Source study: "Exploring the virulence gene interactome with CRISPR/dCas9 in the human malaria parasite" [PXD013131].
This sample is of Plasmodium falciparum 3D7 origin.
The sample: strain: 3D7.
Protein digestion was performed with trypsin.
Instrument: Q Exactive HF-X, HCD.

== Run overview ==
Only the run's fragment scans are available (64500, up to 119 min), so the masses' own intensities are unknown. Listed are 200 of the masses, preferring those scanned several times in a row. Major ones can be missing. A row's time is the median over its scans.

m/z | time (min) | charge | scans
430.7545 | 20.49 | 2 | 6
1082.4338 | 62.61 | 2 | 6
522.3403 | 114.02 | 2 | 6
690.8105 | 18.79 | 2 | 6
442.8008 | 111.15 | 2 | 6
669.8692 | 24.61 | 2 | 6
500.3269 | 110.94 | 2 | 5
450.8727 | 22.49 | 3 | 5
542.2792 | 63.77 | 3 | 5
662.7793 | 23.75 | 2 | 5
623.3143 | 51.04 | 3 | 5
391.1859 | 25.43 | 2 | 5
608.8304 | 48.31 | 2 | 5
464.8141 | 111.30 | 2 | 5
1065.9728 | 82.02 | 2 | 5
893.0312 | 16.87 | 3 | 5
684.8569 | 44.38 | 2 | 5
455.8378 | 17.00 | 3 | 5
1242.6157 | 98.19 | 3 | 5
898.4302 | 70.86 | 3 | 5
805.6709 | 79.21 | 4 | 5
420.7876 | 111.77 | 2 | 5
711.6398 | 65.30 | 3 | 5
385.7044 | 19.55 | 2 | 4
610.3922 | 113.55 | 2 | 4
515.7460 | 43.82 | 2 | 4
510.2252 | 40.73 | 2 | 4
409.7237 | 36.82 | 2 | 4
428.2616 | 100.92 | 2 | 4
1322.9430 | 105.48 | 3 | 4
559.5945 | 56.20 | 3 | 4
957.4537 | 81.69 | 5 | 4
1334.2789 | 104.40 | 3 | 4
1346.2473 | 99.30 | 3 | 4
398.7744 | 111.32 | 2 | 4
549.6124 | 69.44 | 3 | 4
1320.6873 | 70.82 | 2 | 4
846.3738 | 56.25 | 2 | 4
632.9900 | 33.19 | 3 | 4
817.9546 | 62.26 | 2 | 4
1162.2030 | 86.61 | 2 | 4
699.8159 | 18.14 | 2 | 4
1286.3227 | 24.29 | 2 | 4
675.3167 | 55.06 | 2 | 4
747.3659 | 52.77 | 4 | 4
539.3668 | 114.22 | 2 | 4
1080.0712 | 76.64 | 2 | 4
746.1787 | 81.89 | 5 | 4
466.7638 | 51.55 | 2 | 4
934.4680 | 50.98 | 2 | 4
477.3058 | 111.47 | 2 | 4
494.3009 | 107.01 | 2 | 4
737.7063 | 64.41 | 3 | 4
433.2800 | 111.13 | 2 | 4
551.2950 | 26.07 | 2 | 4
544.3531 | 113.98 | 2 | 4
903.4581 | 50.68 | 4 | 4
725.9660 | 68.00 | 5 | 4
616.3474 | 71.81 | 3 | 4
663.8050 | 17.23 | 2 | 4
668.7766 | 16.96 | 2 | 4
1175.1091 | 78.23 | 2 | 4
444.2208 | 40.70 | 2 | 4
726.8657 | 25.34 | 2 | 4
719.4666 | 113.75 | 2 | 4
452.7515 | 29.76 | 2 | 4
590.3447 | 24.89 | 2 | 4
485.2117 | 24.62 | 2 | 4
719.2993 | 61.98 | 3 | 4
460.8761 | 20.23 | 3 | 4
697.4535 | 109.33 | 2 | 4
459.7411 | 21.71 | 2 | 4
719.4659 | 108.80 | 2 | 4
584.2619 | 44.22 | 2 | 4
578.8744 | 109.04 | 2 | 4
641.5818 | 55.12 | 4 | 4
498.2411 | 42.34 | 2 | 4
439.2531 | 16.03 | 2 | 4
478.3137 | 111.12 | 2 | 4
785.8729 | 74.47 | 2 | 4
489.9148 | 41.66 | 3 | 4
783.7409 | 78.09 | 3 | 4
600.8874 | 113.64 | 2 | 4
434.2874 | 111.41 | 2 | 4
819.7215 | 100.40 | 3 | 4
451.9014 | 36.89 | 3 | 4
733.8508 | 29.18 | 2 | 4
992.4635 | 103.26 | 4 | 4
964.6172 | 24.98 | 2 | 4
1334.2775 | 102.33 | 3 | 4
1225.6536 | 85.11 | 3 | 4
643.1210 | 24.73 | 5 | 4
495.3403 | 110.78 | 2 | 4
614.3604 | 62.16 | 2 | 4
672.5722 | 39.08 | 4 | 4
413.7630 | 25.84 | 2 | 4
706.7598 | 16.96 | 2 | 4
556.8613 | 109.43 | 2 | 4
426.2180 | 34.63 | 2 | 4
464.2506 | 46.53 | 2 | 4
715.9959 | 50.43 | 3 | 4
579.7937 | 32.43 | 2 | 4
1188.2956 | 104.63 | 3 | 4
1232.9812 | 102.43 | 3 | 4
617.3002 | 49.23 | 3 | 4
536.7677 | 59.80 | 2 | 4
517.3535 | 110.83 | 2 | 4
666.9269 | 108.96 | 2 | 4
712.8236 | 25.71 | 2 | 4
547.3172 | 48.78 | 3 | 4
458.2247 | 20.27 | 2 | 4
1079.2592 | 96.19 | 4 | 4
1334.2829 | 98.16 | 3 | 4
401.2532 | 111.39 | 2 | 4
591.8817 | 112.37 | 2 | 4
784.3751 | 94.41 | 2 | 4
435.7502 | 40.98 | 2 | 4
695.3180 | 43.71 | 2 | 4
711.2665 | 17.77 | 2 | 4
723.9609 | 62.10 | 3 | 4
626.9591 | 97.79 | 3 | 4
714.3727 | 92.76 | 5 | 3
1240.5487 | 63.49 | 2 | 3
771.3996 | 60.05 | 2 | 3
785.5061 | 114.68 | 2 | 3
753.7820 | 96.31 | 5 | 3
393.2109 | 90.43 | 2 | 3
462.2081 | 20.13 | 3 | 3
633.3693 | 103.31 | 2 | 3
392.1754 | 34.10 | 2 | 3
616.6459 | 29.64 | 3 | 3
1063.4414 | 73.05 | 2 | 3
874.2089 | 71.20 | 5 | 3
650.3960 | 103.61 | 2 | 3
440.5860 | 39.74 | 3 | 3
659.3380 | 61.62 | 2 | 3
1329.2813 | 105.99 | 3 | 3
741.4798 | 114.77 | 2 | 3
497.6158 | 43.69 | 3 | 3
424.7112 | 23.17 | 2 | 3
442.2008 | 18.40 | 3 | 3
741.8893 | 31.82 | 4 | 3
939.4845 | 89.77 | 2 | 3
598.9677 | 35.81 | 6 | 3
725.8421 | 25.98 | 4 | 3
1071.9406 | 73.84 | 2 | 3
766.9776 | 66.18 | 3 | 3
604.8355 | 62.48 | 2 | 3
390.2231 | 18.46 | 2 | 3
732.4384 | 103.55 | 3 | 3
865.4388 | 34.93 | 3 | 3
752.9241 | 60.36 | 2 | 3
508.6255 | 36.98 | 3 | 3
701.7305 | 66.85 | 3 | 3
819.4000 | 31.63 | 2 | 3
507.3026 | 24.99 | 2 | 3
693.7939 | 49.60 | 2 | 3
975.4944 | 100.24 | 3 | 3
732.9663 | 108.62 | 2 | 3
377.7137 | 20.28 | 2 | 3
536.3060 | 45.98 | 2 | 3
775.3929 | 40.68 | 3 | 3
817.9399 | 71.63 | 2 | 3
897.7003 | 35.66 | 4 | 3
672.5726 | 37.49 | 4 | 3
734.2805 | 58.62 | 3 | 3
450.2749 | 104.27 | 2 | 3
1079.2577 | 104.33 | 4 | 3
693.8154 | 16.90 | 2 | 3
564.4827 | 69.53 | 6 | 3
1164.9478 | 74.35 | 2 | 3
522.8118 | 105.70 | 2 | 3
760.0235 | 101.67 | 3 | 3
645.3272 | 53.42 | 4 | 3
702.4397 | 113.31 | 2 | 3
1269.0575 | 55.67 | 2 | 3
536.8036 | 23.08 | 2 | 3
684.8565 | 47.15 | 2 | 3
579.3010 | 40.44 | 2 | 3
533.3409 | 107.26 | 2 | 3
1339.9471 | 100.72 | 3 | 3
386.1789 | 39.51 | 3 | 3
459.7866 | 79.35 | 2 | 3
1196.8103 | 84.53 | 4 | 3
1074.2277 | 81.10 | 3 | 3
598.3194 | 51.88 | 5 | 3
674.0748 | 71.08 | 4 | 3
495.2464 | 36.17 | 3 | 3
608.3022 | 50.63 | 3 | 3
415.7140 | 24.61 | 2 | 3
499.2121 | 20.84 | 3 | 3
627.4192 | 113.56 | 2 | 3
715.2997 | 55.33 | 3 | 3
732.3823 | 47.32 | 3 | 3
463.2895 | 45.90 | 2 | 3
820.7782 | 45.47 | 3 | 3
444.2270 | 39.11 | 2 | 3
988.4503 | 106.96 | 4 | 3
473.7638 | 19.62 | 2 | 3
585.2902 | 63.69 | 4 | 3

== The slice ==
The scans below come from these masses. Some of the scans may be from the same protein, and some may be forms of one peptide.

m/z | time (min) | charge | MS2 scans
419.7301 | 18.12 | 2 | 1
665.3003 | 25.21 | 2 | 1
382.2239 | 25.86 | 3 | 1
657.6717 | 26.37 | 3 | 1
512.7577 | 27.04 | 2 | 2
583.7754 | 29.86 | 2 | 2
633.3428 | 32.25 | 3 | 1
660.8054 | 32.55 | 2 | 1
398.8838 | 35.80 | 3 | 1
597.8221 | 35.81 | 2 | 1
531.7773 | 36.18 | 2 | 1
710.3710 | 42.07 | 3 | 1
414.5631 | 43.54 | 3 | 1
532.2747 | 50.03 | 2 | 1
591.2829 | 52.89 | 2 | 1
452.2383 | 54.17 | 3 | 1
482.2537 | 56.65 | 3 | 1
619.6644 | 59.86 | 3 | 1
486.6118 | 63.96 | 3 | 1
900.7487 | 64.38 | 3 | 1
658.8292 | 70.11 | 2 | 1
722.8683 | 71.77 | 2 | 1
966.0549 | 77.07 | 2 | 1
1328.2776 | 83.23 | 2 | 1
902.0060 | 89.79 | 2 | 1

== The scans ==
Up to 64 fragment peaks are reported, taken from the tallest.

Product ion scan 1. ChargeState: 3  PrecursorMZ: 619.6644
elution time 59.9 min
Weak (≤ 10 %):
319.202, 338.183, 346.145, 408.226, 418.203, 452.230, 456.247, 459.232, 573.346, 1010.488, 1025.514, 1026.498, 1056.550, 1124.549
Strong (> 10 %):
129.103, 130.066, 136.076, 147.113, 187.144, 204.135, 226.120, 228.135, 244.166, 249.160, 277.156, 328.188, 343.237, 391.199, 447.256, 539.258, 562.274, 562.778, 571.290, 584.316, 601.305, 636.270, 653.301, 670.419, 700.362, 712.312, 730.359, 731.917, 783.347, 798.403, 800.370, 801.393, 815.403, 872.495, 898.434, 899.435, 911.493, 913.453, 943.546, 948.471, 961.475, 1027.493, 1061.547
Explained peaks: y1 +K = 147.113, y2 +P = 244.166, y3 +V = 343.237, y6 +DVL = 670.419, y8 +AM = 872.495, y9 +A = 943.546, b2 +LN = 228.135, b7 = 815.403, b10 +VAA = 1056.550, y1-H2O = 129.103, b15-H2O²⁺ = 798.403
Proposed peptide: LNEDNKTVAAMDVLVPK [99%]
From: asparagine--tRNA ligase (PF3D7_0211800, O96198)

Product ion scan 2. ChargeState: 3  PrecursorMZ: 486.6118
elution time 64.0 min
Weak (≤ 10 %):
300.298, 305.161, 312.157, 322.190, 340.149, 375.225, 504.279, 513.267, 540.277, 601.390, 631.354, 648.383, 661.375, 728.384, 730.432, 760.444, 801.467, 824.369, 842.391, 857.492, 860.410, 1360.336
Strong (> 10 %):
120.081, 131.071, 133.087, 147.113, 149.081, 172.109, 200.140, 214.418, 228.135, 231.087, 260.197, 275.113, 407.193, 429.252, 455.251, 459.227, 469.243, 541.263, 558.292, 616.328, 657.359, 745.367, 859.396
Explained peaks: y1 +K = 147.113, y2 +I = 260.197, y3 +D = 375.225, y5 +II = 601.390, y6 +E = 730.432, y7 +A = 801.467, b5 = 558.292, b6 +V = 657.359, b7 +A = 728.384, b5-H2O = 540.277, b5-NH3 = 541.263
Proposed peptide: KSDLNVAEIIDIK [90%]
From: Eukaryotic translation initiation factor 2A (PF3D7_1438000, Q8IL87)

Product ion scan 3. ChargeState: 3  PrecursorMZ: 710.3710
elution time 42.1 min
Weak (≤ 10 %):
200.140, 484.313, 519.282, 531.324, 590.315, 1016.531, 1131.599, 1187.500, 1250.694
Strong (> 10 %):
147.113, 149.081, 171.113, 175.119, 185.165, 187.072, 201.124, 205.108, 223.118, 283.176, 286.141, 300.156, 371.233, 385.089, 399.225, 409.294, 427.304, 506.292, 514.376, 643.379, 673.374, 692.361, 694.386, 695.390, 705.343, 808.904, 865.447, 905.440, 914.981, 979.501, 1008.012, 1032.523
Explained peaks: y1 +K = 147.113, y4 +RLD = 531.324, y14²⁺ = 808.904, y15²⁺ +I = 865.447, y16²⁺ +V = 914.981, y17²⁺ +E = 979.501, y18²⁺ +G = 1008.012, b2 +IG = 171.113, b3 +E = 300.156, b4 +V = 399.225, internal-GE = 187.072, internal-GEV = 286.141
Proposed peptide: IGEVIGGSQREDNLERLDK with an M+1 precursor [90%]
From: asparagine--tRNA ligase (PF3D7_0211800, O96198)

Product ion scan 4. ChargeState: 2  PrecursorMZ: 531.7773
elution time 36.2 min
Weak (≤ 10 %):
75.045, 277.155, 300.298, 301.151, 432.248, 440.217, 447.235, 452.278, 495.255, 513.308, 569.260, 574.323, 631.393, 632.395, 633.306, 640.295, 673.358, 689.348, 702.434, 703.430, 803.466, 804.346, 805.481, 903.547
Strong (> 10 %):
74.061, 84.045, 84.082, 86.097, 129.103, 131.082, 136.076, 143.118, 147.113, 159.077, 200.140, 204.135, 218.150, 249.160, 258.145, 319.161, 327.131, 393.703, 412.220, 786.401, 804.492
Explained peaks: y1 +K = 147.113, y2 +A = 218.150, y5 +NIE = 574.323, y6 +D = 689.348, y7 +P = 786.401, y7²⁺ = 393.703, b2 +IY = 277.155, y1-H2O = 129.103, y2-H2O = 200.140, a2 = 249.160, internal-PDN = 327.131, internal-PDNI = 440.217, internal-PDNIE = 569.260, internal-PDNIEA = 640.295, E-H2O immonium = 84.045, K-NH3 immonium = 84.082, L/I immonium = 86.097, Y immonium = 136.076
Proposed peptide: IYPDNIEAK [98%]
From: Chaperone binding protein, putative (PF3D7_1334200, A0A5K1K963)

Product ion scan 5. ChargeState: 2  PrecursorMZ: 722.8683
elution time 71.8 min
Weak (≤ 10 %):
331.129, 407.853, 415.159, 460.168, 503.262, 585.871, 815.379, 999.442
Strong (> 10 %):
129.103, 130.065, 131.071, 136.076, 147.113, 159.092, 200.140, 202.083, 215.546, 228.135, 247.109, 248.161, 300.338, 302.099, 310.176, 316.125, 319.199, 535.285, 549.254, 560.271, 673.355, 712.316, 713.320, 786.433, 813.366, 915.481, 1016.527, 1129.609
Explained peaks: y1 +K = 147.113, y2 +Y = 310.176, y4 +SY = 560.271, y5 +L = 673.355, y6 +I = 786.433, y7 +E = 915.481, y8 +T = 1016.527, y9 +L = 1129.609, b2 +NS = 202.083, b3 +N = 316.125, y1-H2O = 129.103, Y immonium = 136.076
Proposed peptide: NSNLTEILSYYK [99%]
From: JmjC domain-containing protein, putative (PF3D7_1122200, Q8IIE4)

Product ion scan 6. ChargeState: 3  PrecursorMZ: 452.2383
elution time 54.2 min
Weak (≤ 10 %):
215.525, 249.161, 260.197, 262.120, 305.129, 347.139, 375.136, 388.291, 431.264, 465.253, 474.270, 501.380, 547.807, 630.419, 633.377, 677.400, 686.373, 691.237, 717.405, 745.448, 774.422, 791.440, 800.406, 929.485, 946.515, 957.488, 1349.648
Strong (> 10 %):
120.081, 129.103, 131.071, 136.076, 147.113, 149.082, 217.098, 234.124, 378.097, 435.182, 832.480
Explained peaks: y1 +K = 147.113, y2 +L = 260.197, y3 +K = 388.291, y4 +I = 501.380, y5 +E = 630.419, y6 +D = 745.448, y7 +S = 832.480, y8 +N = 946.515, b2 +NF = 262.120, y1-H2O = 129.103, y8-NH3²⁺ = 465.253, a2 = 234.124, F immonium = 120.081
Proposed peptide: NFFNSDEIKLK [99%]
From: Eukaryotic translation initiation factor 2A (PF3D7_1438000, Q8IL87)

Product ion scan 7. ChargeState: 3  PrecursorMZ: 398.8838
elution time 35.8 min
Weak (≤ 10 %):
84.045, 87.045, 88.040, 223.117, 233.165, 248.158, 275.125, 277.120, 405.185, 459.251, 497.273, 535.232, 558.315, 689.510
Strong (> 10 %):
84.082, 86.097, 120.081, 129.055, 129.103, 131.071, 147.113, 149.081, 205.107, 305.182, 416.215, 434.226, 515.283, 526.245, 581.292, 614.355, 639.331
Explained peaks: y1 +K = 147.113, y2 +T = 248.158, y3 +G = 305.182, y4 +E = 434.226, y5 +F = 581.292, b5 = 515.283, b6 +V = 614.355, y1-H2O = 129.103, y4-H2O = 416.215, b5-H2O = 497.273, internal-FE = 277.120, E-H2O immonium = 84.045, K-NH3 immonium = 84.082, L/I immonium = 86.097, D immonium = 88.040, F immonium = 120.081
Proposed peptide: KAISDVFEGTK [99%]
From: 60S ribosomal protein L1, putative (PF3D7_1441200, Q8IL58)

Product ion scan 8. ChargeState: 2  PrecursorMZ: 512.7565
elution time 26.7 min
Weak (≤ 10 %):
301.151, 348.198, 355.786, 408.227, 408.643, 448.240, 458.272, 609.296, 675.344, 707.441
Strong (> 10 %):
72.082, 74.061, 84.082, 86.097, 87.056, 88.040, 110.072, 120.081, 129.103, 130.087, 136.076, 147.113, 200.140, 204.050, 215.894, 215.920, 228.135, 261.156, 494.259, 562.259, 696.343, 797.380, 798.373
Explained peaks: y1 +K = 147.113, y2 +N = 261.156, y3 +F = 408.227, y5 +SN = 609.296, y7 +TS = 797.380, b2 +NI = 228.135, y1-H2O = 129.103, y1-NH3 = 130.087, a1 = 87.056, a2 = 200.140, T immonium = 74.061, K-NH3 immonium = 84.082, L/I immonium = 86.097, F immonium = 120.081
Proposed peptide: NITSSNFNK [95%]
From: E3 SUMO-protein ligase PIAS, putative (PF3D7_1360700, A0A5K1K9G1)

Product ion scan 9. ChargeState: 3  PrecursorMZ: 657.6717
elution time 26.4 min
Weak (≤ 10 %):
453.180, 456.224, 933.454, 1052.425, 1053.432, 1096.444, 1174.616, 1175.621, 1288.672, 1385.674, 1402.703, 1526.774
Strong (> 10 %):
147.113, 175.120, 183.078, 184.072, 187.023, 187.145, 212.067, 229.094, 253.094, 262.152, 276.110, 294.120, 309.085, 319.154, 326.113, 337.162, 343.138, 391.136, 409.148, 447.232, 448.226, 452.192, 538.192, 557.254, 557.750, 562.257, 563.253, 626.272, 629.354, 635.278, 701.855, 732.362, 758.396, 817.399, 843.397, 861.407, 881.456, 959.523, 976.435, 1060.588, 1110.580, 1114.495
Explained peaks: y1 +K = 147.113, y8 = 959.523, y9 +T = 1060.588, y10 +N = 1174.616, y11 +N = 1288.672, y12 +N = 1402.703, y12²⁺ = 701.855, y13²⁺ +I = 758.396, b2 +NN = 229.094, b3 +N = 343.138, b4 +I = 456.224, y12-NH3 = 1385.674, b2-NH3 = 212.067, b3-NH3 = 326.113, y10+i = 1175.621
Proposed peptide: NNNIINNNTNNTNQIKK [99%]
From: Eukaryotic translation initiation factor 2A (PF3D7_1438000, Q8IL87)

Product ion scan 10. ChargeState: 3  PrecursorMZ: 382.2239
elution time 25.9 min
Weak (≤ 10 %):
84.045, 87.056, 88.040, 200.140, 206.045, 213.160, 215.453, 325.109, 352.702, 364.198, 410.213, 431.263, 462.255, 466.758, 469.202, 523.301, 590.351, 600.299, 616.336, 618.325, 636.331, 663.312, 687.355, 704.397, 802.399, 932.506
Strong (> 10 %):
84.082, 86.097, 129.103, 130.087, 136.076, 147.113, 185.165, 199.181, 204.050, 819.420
Explained peaks: y1 +K = 147.113, y4 +ESV = 462.255, y5 +K = 590.351, y6 +N = 704.397, y6²⁺ = 352.702, y7 +D = 819.420, y7²⁺ = 410.213, y8 +I = 932.506, y8²⁺ = 466.758, y9²⁺ +I = 523.301, b2 +VI = 213.160, y1-H2O = 129.103, y1-NH3 = 130.087, y7-NH3 = 802.399, a2 = 185.165, E-H2O immonium = 84.045, K-NH3 immonium = 84.082, L/I immonium = 86.097, N immonium = 87.056, D immonium = 88.040
Proposed peptide: VIIDNKESVK [99%]
From: Eukaryotic translation initiation factor 3 subunit M (PF3D7_0418200, Q8I1Q5)

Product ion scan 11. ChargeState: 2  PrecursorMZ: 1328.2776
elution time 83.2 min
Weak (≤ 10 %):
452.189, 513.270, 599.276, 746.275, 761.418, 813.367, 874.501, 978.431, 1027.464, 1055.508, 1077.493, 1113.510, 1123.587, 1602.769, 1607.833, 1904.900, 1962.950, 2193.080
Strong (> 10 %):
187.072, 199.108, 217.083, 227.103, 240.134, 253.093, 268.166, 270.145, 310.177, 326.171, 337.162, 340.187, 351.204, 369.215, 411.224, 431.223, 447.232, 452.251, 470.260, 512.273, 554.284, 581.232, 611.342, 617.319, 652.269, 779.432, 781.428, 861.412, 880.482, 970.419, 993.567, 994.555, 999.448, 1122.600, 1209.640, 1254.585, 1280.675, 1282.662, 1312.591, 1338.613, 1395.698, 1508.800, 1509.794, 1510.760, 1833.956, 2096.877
Explained peaks: no ion series assigned
Proposed peptide: none found

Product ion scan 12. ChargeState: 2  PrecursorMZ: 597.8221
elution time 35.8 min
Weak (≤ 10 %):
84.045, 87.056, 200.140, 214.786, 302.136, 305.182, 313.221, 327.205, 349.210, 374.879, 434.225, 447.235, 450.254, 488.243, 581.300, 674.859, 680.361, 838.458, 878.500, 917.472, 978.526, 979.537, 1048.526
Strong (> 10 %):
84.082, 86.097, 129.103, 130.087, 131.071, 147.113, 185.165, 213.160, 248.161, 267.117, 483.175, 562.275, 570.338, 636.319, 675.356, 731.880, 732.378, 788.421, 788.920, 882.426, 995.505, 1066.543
The same neutral mass as scan 7, at another charge and at about the same time. Recurring here: scan 7's y1, y2, y3 and y4.
Explained peaks: y1 +K = 147.113, y2 +T = 248.161, y3 +G = 305.182, y4 +E = 434.225, y6 +VF = 680.361, y8 +SD = 882.426, y9 +I = 995.505, y10 +A = 1066.543, b2 +KA = 200.140, b3 +I = 313.221, b10 = 1048.526, y1-H2O = 129.103, y1-NH3 = 130.087, internal-SDV = 302.136, E-H2O immonium = 84.045, K-NH3 immonium = 84.082, L/I immonium = 86.097
Proposed peptide: KAISDVFEGTK [99%]
From: 60S ribosomal protein L1, putative (PF3D7_1441200, Q8IL58)

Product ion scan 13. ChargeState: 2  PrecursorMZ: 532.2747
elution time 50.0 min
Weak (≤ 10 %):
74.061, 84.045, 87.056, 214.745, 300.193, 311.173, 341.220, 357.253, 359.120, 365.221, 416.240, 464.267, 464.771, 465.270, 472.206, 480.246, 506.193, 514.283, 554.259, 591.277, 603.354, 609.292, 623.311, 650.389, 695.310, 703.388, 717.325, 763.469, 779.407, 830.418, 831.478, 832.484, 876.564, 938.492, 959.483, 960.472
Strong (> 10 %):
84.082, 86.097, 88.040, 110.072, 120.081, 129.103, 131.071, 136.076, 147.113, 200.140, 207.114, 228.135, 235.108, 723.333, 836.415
Explained peaks: y1 +K = 147.113, y3 +FA = 365.221, y4 +D = 480.246, y5 +E = 609.292, y6 +N = 723.333, y7 +L = 836.415, b2 +NI = 228.135, b3 +L = 341.220, y1-H2O = 129.103, y5-H2O = 591.277, a1 = 87.056, a2 = 200.140, internal-NED = 359.120, internal-LNED = 472.206, internal-NEDF = 506.193, E-H2O immonium = 84.045, K-NH3 immonium = 84.082, L/I immonium = 86.097, D immonium = 88.040, F immonium = 120.081
Proposed peptide: NILNEDFAK [99%]
From: asparagine--tRNA ligase (PF3D7_0211800, O96198)

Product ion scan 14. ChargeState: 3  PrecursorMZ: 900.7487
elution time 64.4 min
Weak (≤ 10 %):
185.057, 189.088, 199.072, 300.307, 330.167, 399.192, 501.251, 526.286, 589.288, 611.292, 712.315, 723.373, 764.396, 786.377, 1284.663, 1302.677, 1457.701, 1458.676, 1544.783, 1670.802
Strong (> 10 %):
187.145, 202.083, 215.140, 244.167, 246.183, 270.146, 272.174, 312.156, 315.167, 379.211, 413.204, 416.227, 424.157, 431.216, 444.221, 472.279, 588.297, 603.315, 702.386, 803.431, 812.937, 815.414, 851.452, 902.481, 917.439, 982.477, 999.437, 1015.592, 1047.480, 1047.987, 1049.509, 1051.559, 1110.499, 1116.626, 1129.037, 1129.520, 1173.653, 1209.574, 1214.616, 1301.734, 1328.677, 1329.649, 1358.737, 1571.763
Explained peaks: y5 = 723.373, y6 +Q = 851.452, y8 +SL = 1051.559, y8²⁺ = 526.286, y9 +Y = 1214.616, y10 +N = 1328.677, y11 +E = 1457.701, y12 +N = 1571.763, y12²⁺ = 786.377, y13 +V = 1670.802, y14²⁺ +Y = 917.439, y16²⁺ +ME = 1047.480, y17²⁺ +Y = 1129.037, b2 +SN = 202.083, b3 +L = 315.167, b2-NH3 = 185.057, internal-EYM = 424.157, y16²⁺+i = 1047.987
Proposed peptide: SNLEYMEYVNENYSLQEQYKR [99%]
From: Transporter, putative (PF3D7_0305300, O97238)

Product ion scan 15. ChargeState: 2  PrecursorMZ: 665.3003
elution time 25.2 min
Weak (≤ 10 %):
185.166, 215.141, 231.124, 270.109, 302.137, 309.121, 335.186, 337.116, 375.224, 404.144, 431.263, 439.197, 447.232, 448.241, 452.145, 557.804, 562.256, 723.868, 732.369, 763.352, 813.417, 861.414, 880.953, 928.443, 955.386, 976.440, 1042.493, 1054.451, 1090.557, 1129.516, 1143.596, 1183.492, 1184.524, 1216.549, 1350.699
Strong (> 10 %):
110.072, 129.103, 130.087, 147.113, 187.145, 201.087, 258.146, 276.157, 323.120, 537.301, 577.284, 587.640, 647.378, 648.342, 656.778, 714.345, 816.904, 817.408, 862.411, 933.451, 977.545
Explained peaks: y1 +K = 147.113, y2 +E = 276.157, y3 +V = 375.224, y5 +SD = 577.284, y6 +H = 714.345, y7 +V = 813.417, y8 +D = 928.443, y9 +N = 1042.493, y10 +S = 1129.516, y11 +S = 1216.549, b2 +(+42.01)-AS = 201.087, b9 = 955.386, b10 +V = 1054.451, b11 +E = 1183.492, y1-H2O = 129.103, y1-NH3 = 130.087, y2-H2O = 258.146, b3-H2O = 270.109, internal-SDV = 302.137, internal-SSND = 404.144, internal-DVHS = 439.197, H immonium = 110.072
Proposed peptide: (+42.01)-ASSNDVHSDVEK [99%]
From: Haloacid dehalogenase-like hydrolase, putative (PF3D7_1226300, Q8I5F4)

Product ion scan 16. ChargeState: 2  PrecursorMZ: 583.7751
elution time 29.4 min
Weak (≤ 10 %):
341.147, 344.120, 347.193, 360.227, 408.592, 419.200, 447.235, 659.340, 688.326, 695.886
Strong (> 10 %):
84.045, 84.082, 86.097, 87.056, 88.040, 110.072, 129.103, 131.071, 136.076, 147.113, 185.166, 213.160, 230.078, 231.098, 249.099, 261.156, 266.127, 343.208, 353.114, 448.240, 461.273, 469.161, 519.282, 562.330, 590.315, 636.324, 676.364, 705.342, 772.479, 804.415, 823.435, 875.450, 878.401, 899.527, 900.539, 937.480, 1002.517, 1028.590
Explained peaks: y1 +K = 147.113, y2 +N = 261.156, y3 +V = 360.227, y4 +T = 461.273, y6 +NT = 676.364, y7 +F = 823.435, y8 +N = 937.480, b2 +DN = 230.078, b3 +N = 344.120, y1-H2O = 129.103, y6-NH3 = 659.340, a1 = 88.040, K-NH3 immonium = 84.082, N immonium = 87.056
Proposed peptide: DNNFNTTVNK [99%]
From: Eukaryotic translation initiation factor 2A (PF3D7_1438000, Q8IL87)

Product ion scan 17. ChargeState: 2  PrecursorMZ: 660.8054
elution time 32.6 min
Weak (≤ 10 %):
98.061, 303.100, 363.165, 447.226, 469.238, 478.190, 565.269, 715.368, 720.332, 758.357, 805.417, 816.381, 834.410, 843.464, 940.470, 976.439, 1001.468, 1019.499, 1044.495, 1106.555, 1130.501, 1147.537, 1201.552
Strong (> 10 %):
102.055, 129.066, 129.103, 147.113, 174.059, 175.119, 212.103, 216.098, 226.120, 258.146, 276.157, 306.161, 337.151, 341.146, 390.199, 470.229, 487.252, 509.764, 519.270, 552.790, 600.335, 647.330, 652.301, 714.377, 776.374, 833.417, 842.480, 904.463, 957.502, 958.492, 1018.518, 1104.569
Explained peaks: y1 +R = 175.119, y2 +M = 306.161, y4 +NV = 519.270, y5 +Q = 647.330, y6 +E = 776.374, y7 +K = 904.463, y8 +N = 1018.518, y8²⁺ = 509.764, y9 +E = 1147.537, b1 +(+42.01)-M = 174.059, b2 +E = 303.100, y6-H2O = 758.357, y8-NH3 = 1001.468, y9-H2O²⁺ = 565.269, prec-NH3²⁺ = 652.301, E immonium = 102.055
Proposed peptide: (+42.01)-MENKEQNVMR [99%]
From: 60S ribosomal protein L11a, putative (PF3D7_0719600, Q8IBQ6)

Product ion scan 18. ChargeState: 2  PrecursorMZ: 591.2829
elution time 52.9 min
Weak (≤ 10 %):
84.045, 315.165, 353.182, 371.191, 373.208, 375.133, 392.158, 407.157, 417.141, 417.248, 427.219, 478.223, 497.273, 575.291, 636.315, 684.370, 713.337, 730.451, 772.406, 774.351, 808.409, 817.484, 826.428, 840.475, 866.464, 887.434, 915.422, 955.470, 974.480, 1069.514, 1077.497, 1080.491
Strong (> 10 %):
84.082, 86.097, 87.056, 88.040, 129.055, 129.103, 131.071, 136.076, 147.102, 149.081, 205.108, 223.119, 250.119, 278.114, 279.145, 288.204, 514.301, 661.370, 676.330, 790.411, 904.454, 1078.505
Explained peaks: y2 +LR = 288.204, y3 +E = 417.248, y4 +P = 514.301, y5 +F = 661.370, y6 +E = 790.411, y7 +N = 904.454, b2 +NY = 278.114, b3 +N = 392.158, y4-NH3 = 497.273, y6-H2O = 772.406, y7-NH3 = 887.434, b3-NH3 = 375.133, a1 = 87.056, a2 = 250.119, internal-YNE = 407.157, E-H2O immonium = 84.045, L/I immonium = 86.097, Y immonium = 136.076
Proposed peptide: NYNEFPELR [99%]
From: Eukaryotic translation initiation factor 3 subunit M (PF3D7_0418200, Q8I1Q5)

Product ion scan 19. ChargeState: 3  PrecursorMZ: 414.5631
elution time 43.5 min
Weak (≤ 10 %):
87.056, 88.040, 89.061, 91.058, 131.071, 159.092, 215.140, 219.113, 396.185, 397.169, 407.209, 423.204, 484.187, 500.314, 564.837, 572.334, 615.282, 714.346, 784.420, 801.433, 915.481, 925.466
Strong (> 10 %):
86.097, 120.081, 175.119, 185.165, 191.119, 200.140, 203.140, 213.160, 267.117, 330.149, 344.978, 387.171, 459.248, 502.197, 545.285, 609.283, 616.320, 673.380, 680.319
Explained peaks: y1 +R = 175.119, y3 +FH = 459.248, y4 +I = 572.334, y5 +T = 673.380, y6 +Q = 801.433, y7 +N = 915.481, a1 = 87.056, a2 = 200.140, L/I immonium = 86.097, F immonium = 120.081
Proposed peptide: NLVNQTIFHR [99%]
From: Haloacid dehalogenase-like hydrolase, putative (PF3D7_1226300, Q8I5F4)

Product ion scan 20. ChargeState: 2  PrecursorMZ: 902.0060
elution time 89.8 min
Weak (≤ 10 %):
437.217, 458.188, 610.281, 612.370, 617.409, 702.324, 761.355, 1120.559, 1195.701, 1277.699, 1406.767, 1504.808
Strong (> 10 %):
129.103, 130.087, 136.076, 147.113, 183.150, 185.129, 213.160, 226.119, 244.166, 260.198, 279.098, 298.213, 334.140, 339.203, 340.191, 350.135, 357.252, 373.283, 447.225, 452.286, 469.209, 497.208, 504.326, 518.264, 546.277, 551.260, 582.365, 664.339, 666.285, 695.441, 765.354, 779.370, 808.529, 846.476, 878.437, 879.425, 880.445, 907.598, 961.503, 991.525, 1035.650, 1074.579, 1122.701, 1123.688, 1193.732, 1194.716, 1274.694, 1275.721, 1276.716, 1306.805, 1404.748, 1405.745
Explained peaks: y1 +K = 147.113, y2 +P = 244.166, y3 +I = 357.252, y5 +PQ = 582.365, y6 +L = 695.441, y7 +I = 808.529, y8 +V = 907.598, y9 +Q = 1035.650, y10 +S = 1122.701, y11 +A = 1193.732, y12 +L = 1306.805, b2 +YD = 279.098, b3 +A = 350.135, b4 +F = 497.208, b5 +L = 610.281, y1-H2O = 129.103, y1-NH3 = 130.087, a4 = 469.209, internal-DAF = 334.140, internal-LPQ = 339.203, internal-DAFL = 447.225, internal-ILPQ = 452.286, Y immonium = 136.076
Proposed peptide: YDAFLASQVILPQIPK [99%]
From: 60S ribosomal protein L1, putative (PF3D7_1441200, Q8IL58)

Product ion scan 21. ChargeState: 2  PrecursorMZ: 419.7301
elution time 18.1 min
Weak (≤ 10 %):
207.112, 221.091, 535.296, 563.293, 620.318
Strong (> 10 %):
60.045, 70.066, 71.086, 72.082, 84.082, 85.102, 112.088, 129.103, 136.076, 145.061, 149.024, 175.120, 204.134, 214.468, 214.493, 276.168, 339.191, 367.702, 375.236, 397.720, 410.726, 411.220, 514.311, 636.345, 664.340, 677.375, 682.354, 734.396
Explained peaks: y1 +R = 175.120, y2 +T = 276.168, y3 +V = 375.236, b2 +SG = 145.061, b5 +YRV = 563.293, b6 +T = 664.340, y4-NH3 = 514.311, y5-NH3 = 677.375, y5-NH3²⁺ = 339.191, y6-NH3 = 734.396, y6-NH3²⁺ = 367.702, a1 = 60.045, a6 = 636.345, prec-H2O²⁺ = 410.726, prec-NH3²⁺ = 411.220, internal-GY = 221.091, V immonium = 72.082, R-NH3 immonium = 112.088, Y immonium = 136.076
Proposed peptide: SGYRVTR [95%]
From: 60S ribosomal protein L11a, putative (PF3D7_0719600, Q8IBQ6)

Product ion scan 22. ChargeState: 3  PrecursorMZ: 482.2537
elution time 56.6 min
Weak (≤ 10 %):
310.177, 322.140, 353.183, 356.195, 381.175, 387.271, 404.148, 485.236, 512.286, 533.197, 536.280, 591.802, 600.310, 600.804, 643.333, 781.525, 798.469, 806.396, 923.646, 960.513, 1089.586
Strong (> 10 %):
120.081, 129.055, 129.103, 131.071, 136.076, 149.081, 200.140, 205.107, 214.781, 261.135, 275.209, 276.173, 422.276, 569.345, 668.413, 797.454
Explained peaks: y2 +KK = 275.209, y3 +F = 422.276, y4 +F = 569.345, y5 +V = 668.413, y6 +E = 797.454, y7 +Y = 960.513, b3 +NIQ = 356.195, b4 +E = 485.236, y1-H2O = 129.103, y8-H2O²⁺ = 536.280, y9-H2O²⁺ = 600.310, y9-NH3²⁺ = 600.804, a2 = 200.140, F immonium = 120.081, Y immonium = 136.076
Proposed peptide: NIQEYEVFFKK [99%]
From: Eukaryotic translation initiation factor 3 subunit M (PF3D7_0418200, Q8I1Q5)

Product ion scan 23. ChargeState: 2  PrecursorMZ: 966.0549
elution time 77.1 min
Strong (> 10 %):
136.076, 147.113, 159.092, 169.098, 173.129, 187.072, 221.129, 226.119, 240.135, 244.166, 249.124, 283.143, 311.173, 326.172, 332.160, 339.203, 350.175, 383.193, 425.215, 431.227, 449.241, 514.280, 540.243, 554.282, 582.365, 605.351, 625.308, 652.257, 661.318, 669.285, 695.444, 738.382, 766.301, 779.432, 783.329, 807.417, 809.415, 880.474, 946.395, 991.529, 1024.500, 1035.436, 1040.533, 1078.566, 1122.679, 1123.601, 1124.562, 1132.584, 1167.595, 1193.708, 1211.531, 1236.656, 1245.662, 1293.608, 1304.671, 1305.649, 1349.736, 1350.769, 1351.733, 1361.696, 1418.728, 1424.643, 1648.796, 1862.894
Against scan 20, this peptide measures about 128.10 Da heavier. The peaks in common include that scan's y1, y2, y5, y6, y10 and y11. Shifted by that mass: that scan's b4 to 625.308 (b5 here), b5 to 738.382 (b6 here).
Explained peaks: y1 +K = 147.113, y2 +P = 244.166, y5 +PQI = 582.365, y6 +L = 695.444, y10 = 1122.679, y11 +A = 1193.708, b5 = 625.308, b6 +L = 738.382, b7 +A = 809.415, b9 +SQ = 1024.500, b11 +VI = 1236.656, b12 +L = 1349.736, b14-NH3²⁺ = 779.432, internal-LPQ = 339.203, Y immonium = 136.076
Proposed peptide: KYDAFLASQVILPQIPK [99%]
From: 60S ribosomal protein L1, putative (PF3D7_1441200, Q8IL58)

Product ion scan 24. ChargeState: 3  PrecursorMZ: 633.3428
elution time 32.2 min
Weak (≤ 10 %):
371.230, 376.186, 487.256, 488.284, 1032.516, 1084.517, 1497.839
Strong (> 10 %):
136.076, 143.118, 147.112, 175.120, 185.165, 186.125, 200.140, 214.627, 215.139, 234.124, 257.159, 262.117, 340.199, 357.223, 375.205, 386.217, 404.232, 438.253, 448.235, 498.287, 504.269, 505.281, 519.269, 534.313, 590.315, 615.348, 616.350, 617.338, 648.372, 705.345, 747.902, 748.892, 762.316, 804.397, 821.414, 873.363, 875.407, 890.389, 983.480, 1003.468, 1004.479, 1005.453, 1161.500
Explained peaks: y1 +K = 147.112, y3 +ND = 376.186, y8 = 983.480, y9 +T = 1084.517, y13²⁺ = 747.902, b3 +AGK = 257.159, b4 +F = 404.232, y10-H2O²⁺ = 590.315, b4-H2O = 386.217
Proposed peptide: AGKFPSLITHNDKINDK [90%]
From: 60S ribosomal protein L1, putative (PF3D7_1441200, Q8IL58)

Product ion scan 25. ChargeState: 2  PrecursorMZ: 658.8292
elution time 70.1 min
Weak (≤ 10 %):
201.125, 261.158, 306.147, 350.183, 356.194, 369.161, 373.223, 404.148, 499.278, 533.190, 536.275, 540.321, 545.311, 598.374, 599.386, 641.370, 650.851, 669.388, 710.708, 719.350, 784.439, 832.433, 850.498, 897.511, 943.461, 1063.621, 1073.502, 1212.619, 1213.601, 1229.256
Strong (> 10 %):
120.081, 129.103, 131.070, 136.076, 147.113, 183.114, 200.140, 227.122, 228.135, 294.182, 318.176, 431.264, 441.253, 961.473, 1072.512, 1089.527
Relative to scan 22, the neutral mass is about 128.10 Da lighter. Shared peaks include that scan's b3. Moved by the same mass: that scan's y2 to 147.113 (y1 here), y3 to 294.182 (y2 here), y4 to 441.253 (y3 here), y5 to 540.321 (y4 here), y7 to 832.433 (y6 here).
Explained peaks: y1 +K = 147.113, y2 +F = 294.182, y3 +F = 441.253, y4 +V = 540.321, y6 +YE = 832.433, y7 +E = 961.473, y8 +Q = 1089.527, b2 +NI = 228.135, b3 +Q = 356.194, y1-H2O = 129.103, y7-H2O = 943.461, y8-NH3 = 1072.512, a2 = 200.140, F immonium = 120.081, Y immonium = 136.076
Proposed peptide: NIQEYEVFFK [99%]
From: Eukaryotic translation initiation factor 3 subunit M (PF3D7_0418200, Q8I1Q5)

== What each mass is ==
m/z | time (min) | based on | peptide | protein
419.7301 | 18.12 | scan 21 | SGYRVTR | 60S ribosomal protein L11a, putative (Q8IBQ6)
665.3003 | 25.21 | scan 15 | (+42.01)-ASSNDVHSDVEK | Haloacid dehalogenase-like hydrolase, putative (Q8I5F4)
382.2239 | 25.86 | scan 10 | VIIDNKESVK | Eukaryotic translation initiation factor 3 subunit M (Q8I1Q5)
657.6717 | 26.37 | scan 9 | NNNIINNNTNNTNQIKK | Eukaryotic translation initiation factor 2A (Q8IL87)
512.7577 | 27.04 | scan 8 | NITSSNFNK | E3 SUMO-protein ligase PIAS, putative (A0A5K1K9G1)
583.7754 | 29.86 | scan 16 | DNNFNTTVNK | Eukaryotic translation initiation factor 2A (Q8IL87)
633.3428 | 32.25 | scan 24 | AGKFPSLITHNDKINDK | 60S ribosomal protein L1, putative (Q8IL58)
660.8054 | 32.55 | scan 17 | (+42.01)-MENKEQNVMR | 60S ribosomal protein L11a, putative (Q8IBQ6)
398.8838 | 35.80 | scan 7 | KAISDVFEGTK | 60S ribosomal protein L1, putative (Q8IL58)
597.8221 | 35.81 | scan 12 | KAISDVFEGTK | 60S ribosomal protein L1, putative (Q8IL58)
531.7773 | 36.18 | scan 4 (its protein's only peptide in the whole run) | IYPDNIEAK | Chaperone binding protein, putative (A0A5K1K963) (rests on one peptide)
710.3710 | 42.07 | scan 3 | IGEVIGGSQREDNLERLDK with an M+1 precursor | asparagine--tRNA ligase (O96198)
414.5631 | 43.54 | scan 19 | NLVNQTIFHR | Haloacid dehalogenase-like hydrolase, putative (Q8I5F4)
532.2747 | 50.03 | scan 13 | NILNEDFAK | asparagine--tRNA ligase (O96198)
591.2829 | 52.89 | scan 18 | NYNEFPELR | Eukaryotic translation initiation factor 3 subunit M (Q8I1Q5)
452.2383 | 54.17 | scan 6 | NFFNSDEIKLK | Eukaryotic translation initiation factor 2A (Q8IL87)
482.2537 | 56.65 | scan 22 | NIQEYEVFFKK | Eukaryotic translation initiation factor 3 subunit M (Q8I1Q5)
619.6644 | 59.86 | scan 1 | LNEDNKTVAAMDVLVPK | asparagine--tRNA ligase (O96198)
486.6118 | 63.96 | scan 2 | KSDLNVAEIIDIK | Eukaryotic translation initiation factor 2A (Q8IL87)
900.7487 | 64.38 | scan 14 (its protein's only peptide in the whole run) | SNLEYMEYVNENYSLQEQYKR | Transporter, putative (O97238) (rests on one peptide)
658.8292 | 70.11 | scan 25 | NIQEYEVFFK | Eukaryotic translation initiation factor 3 subunit M (Q8I1Q5)
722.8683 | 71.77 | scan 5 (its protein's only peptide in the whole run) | NSNLTEILSYYK | JmjC domain-containing protein, putative (Q8IIE4) (rests on one peptide)
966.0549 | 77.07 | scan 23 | KYDAFLASQVILPQIPK | 60S ribosomal protein L1, putative (Q8IL58)
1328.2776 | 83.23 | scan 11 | unknown | -
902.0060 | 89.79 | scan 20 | YDAFLASQVILPQIPK | 60S ribosomal protein L1, putative (Q8IL58)

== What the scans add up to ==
- Scans 1, 3 and 13: 3 peptides of asparagine--tRNA ligase (PF3D7_0211800, O96198). These scans cover residues 446-454 and 514-549 of its 610 residues.
- Scans 2, 6, 9 and 16: 4 peptides of Eukaryotic translation initiation factor 2A (PF3D7_1438000, Q8IL87). These scans cover residues 76-92, 133-145, 305-314 and 367-377 of its 661 residues.
- Scans 7, 12, 20, 23 and 24: 4 peptides of 60S ribosomal protein L1, putative (PF3D7_1441200, Q8IL58). These scans cover residues 11-21, 105-121 and 130-146 of its 217 residues.
- Scans 10, 18, 22 and 25: 4 peptides of Eukaryotic translation initiation factor 3 subunit M (PF3D7_0418200, Q8I1Q5). These scans cover residues 32-42, 88-97 and 140-148 of its 429 residues.
- Scans 15 and 19: 2 peptides of Haloacid dehalogenase-like hydrolase, putative (PF3D7_1226300, Q8I5F4). These scans cover residues 2-13 and 124-133 of its 295 residues.
- Scans 17 and 21: 2 peptides of 60S ribosomal protein L11a, putative (PF3D7_0719600, Q8IBQ6). These scans cover residues 1-10 and 134-140 of its 173 residues.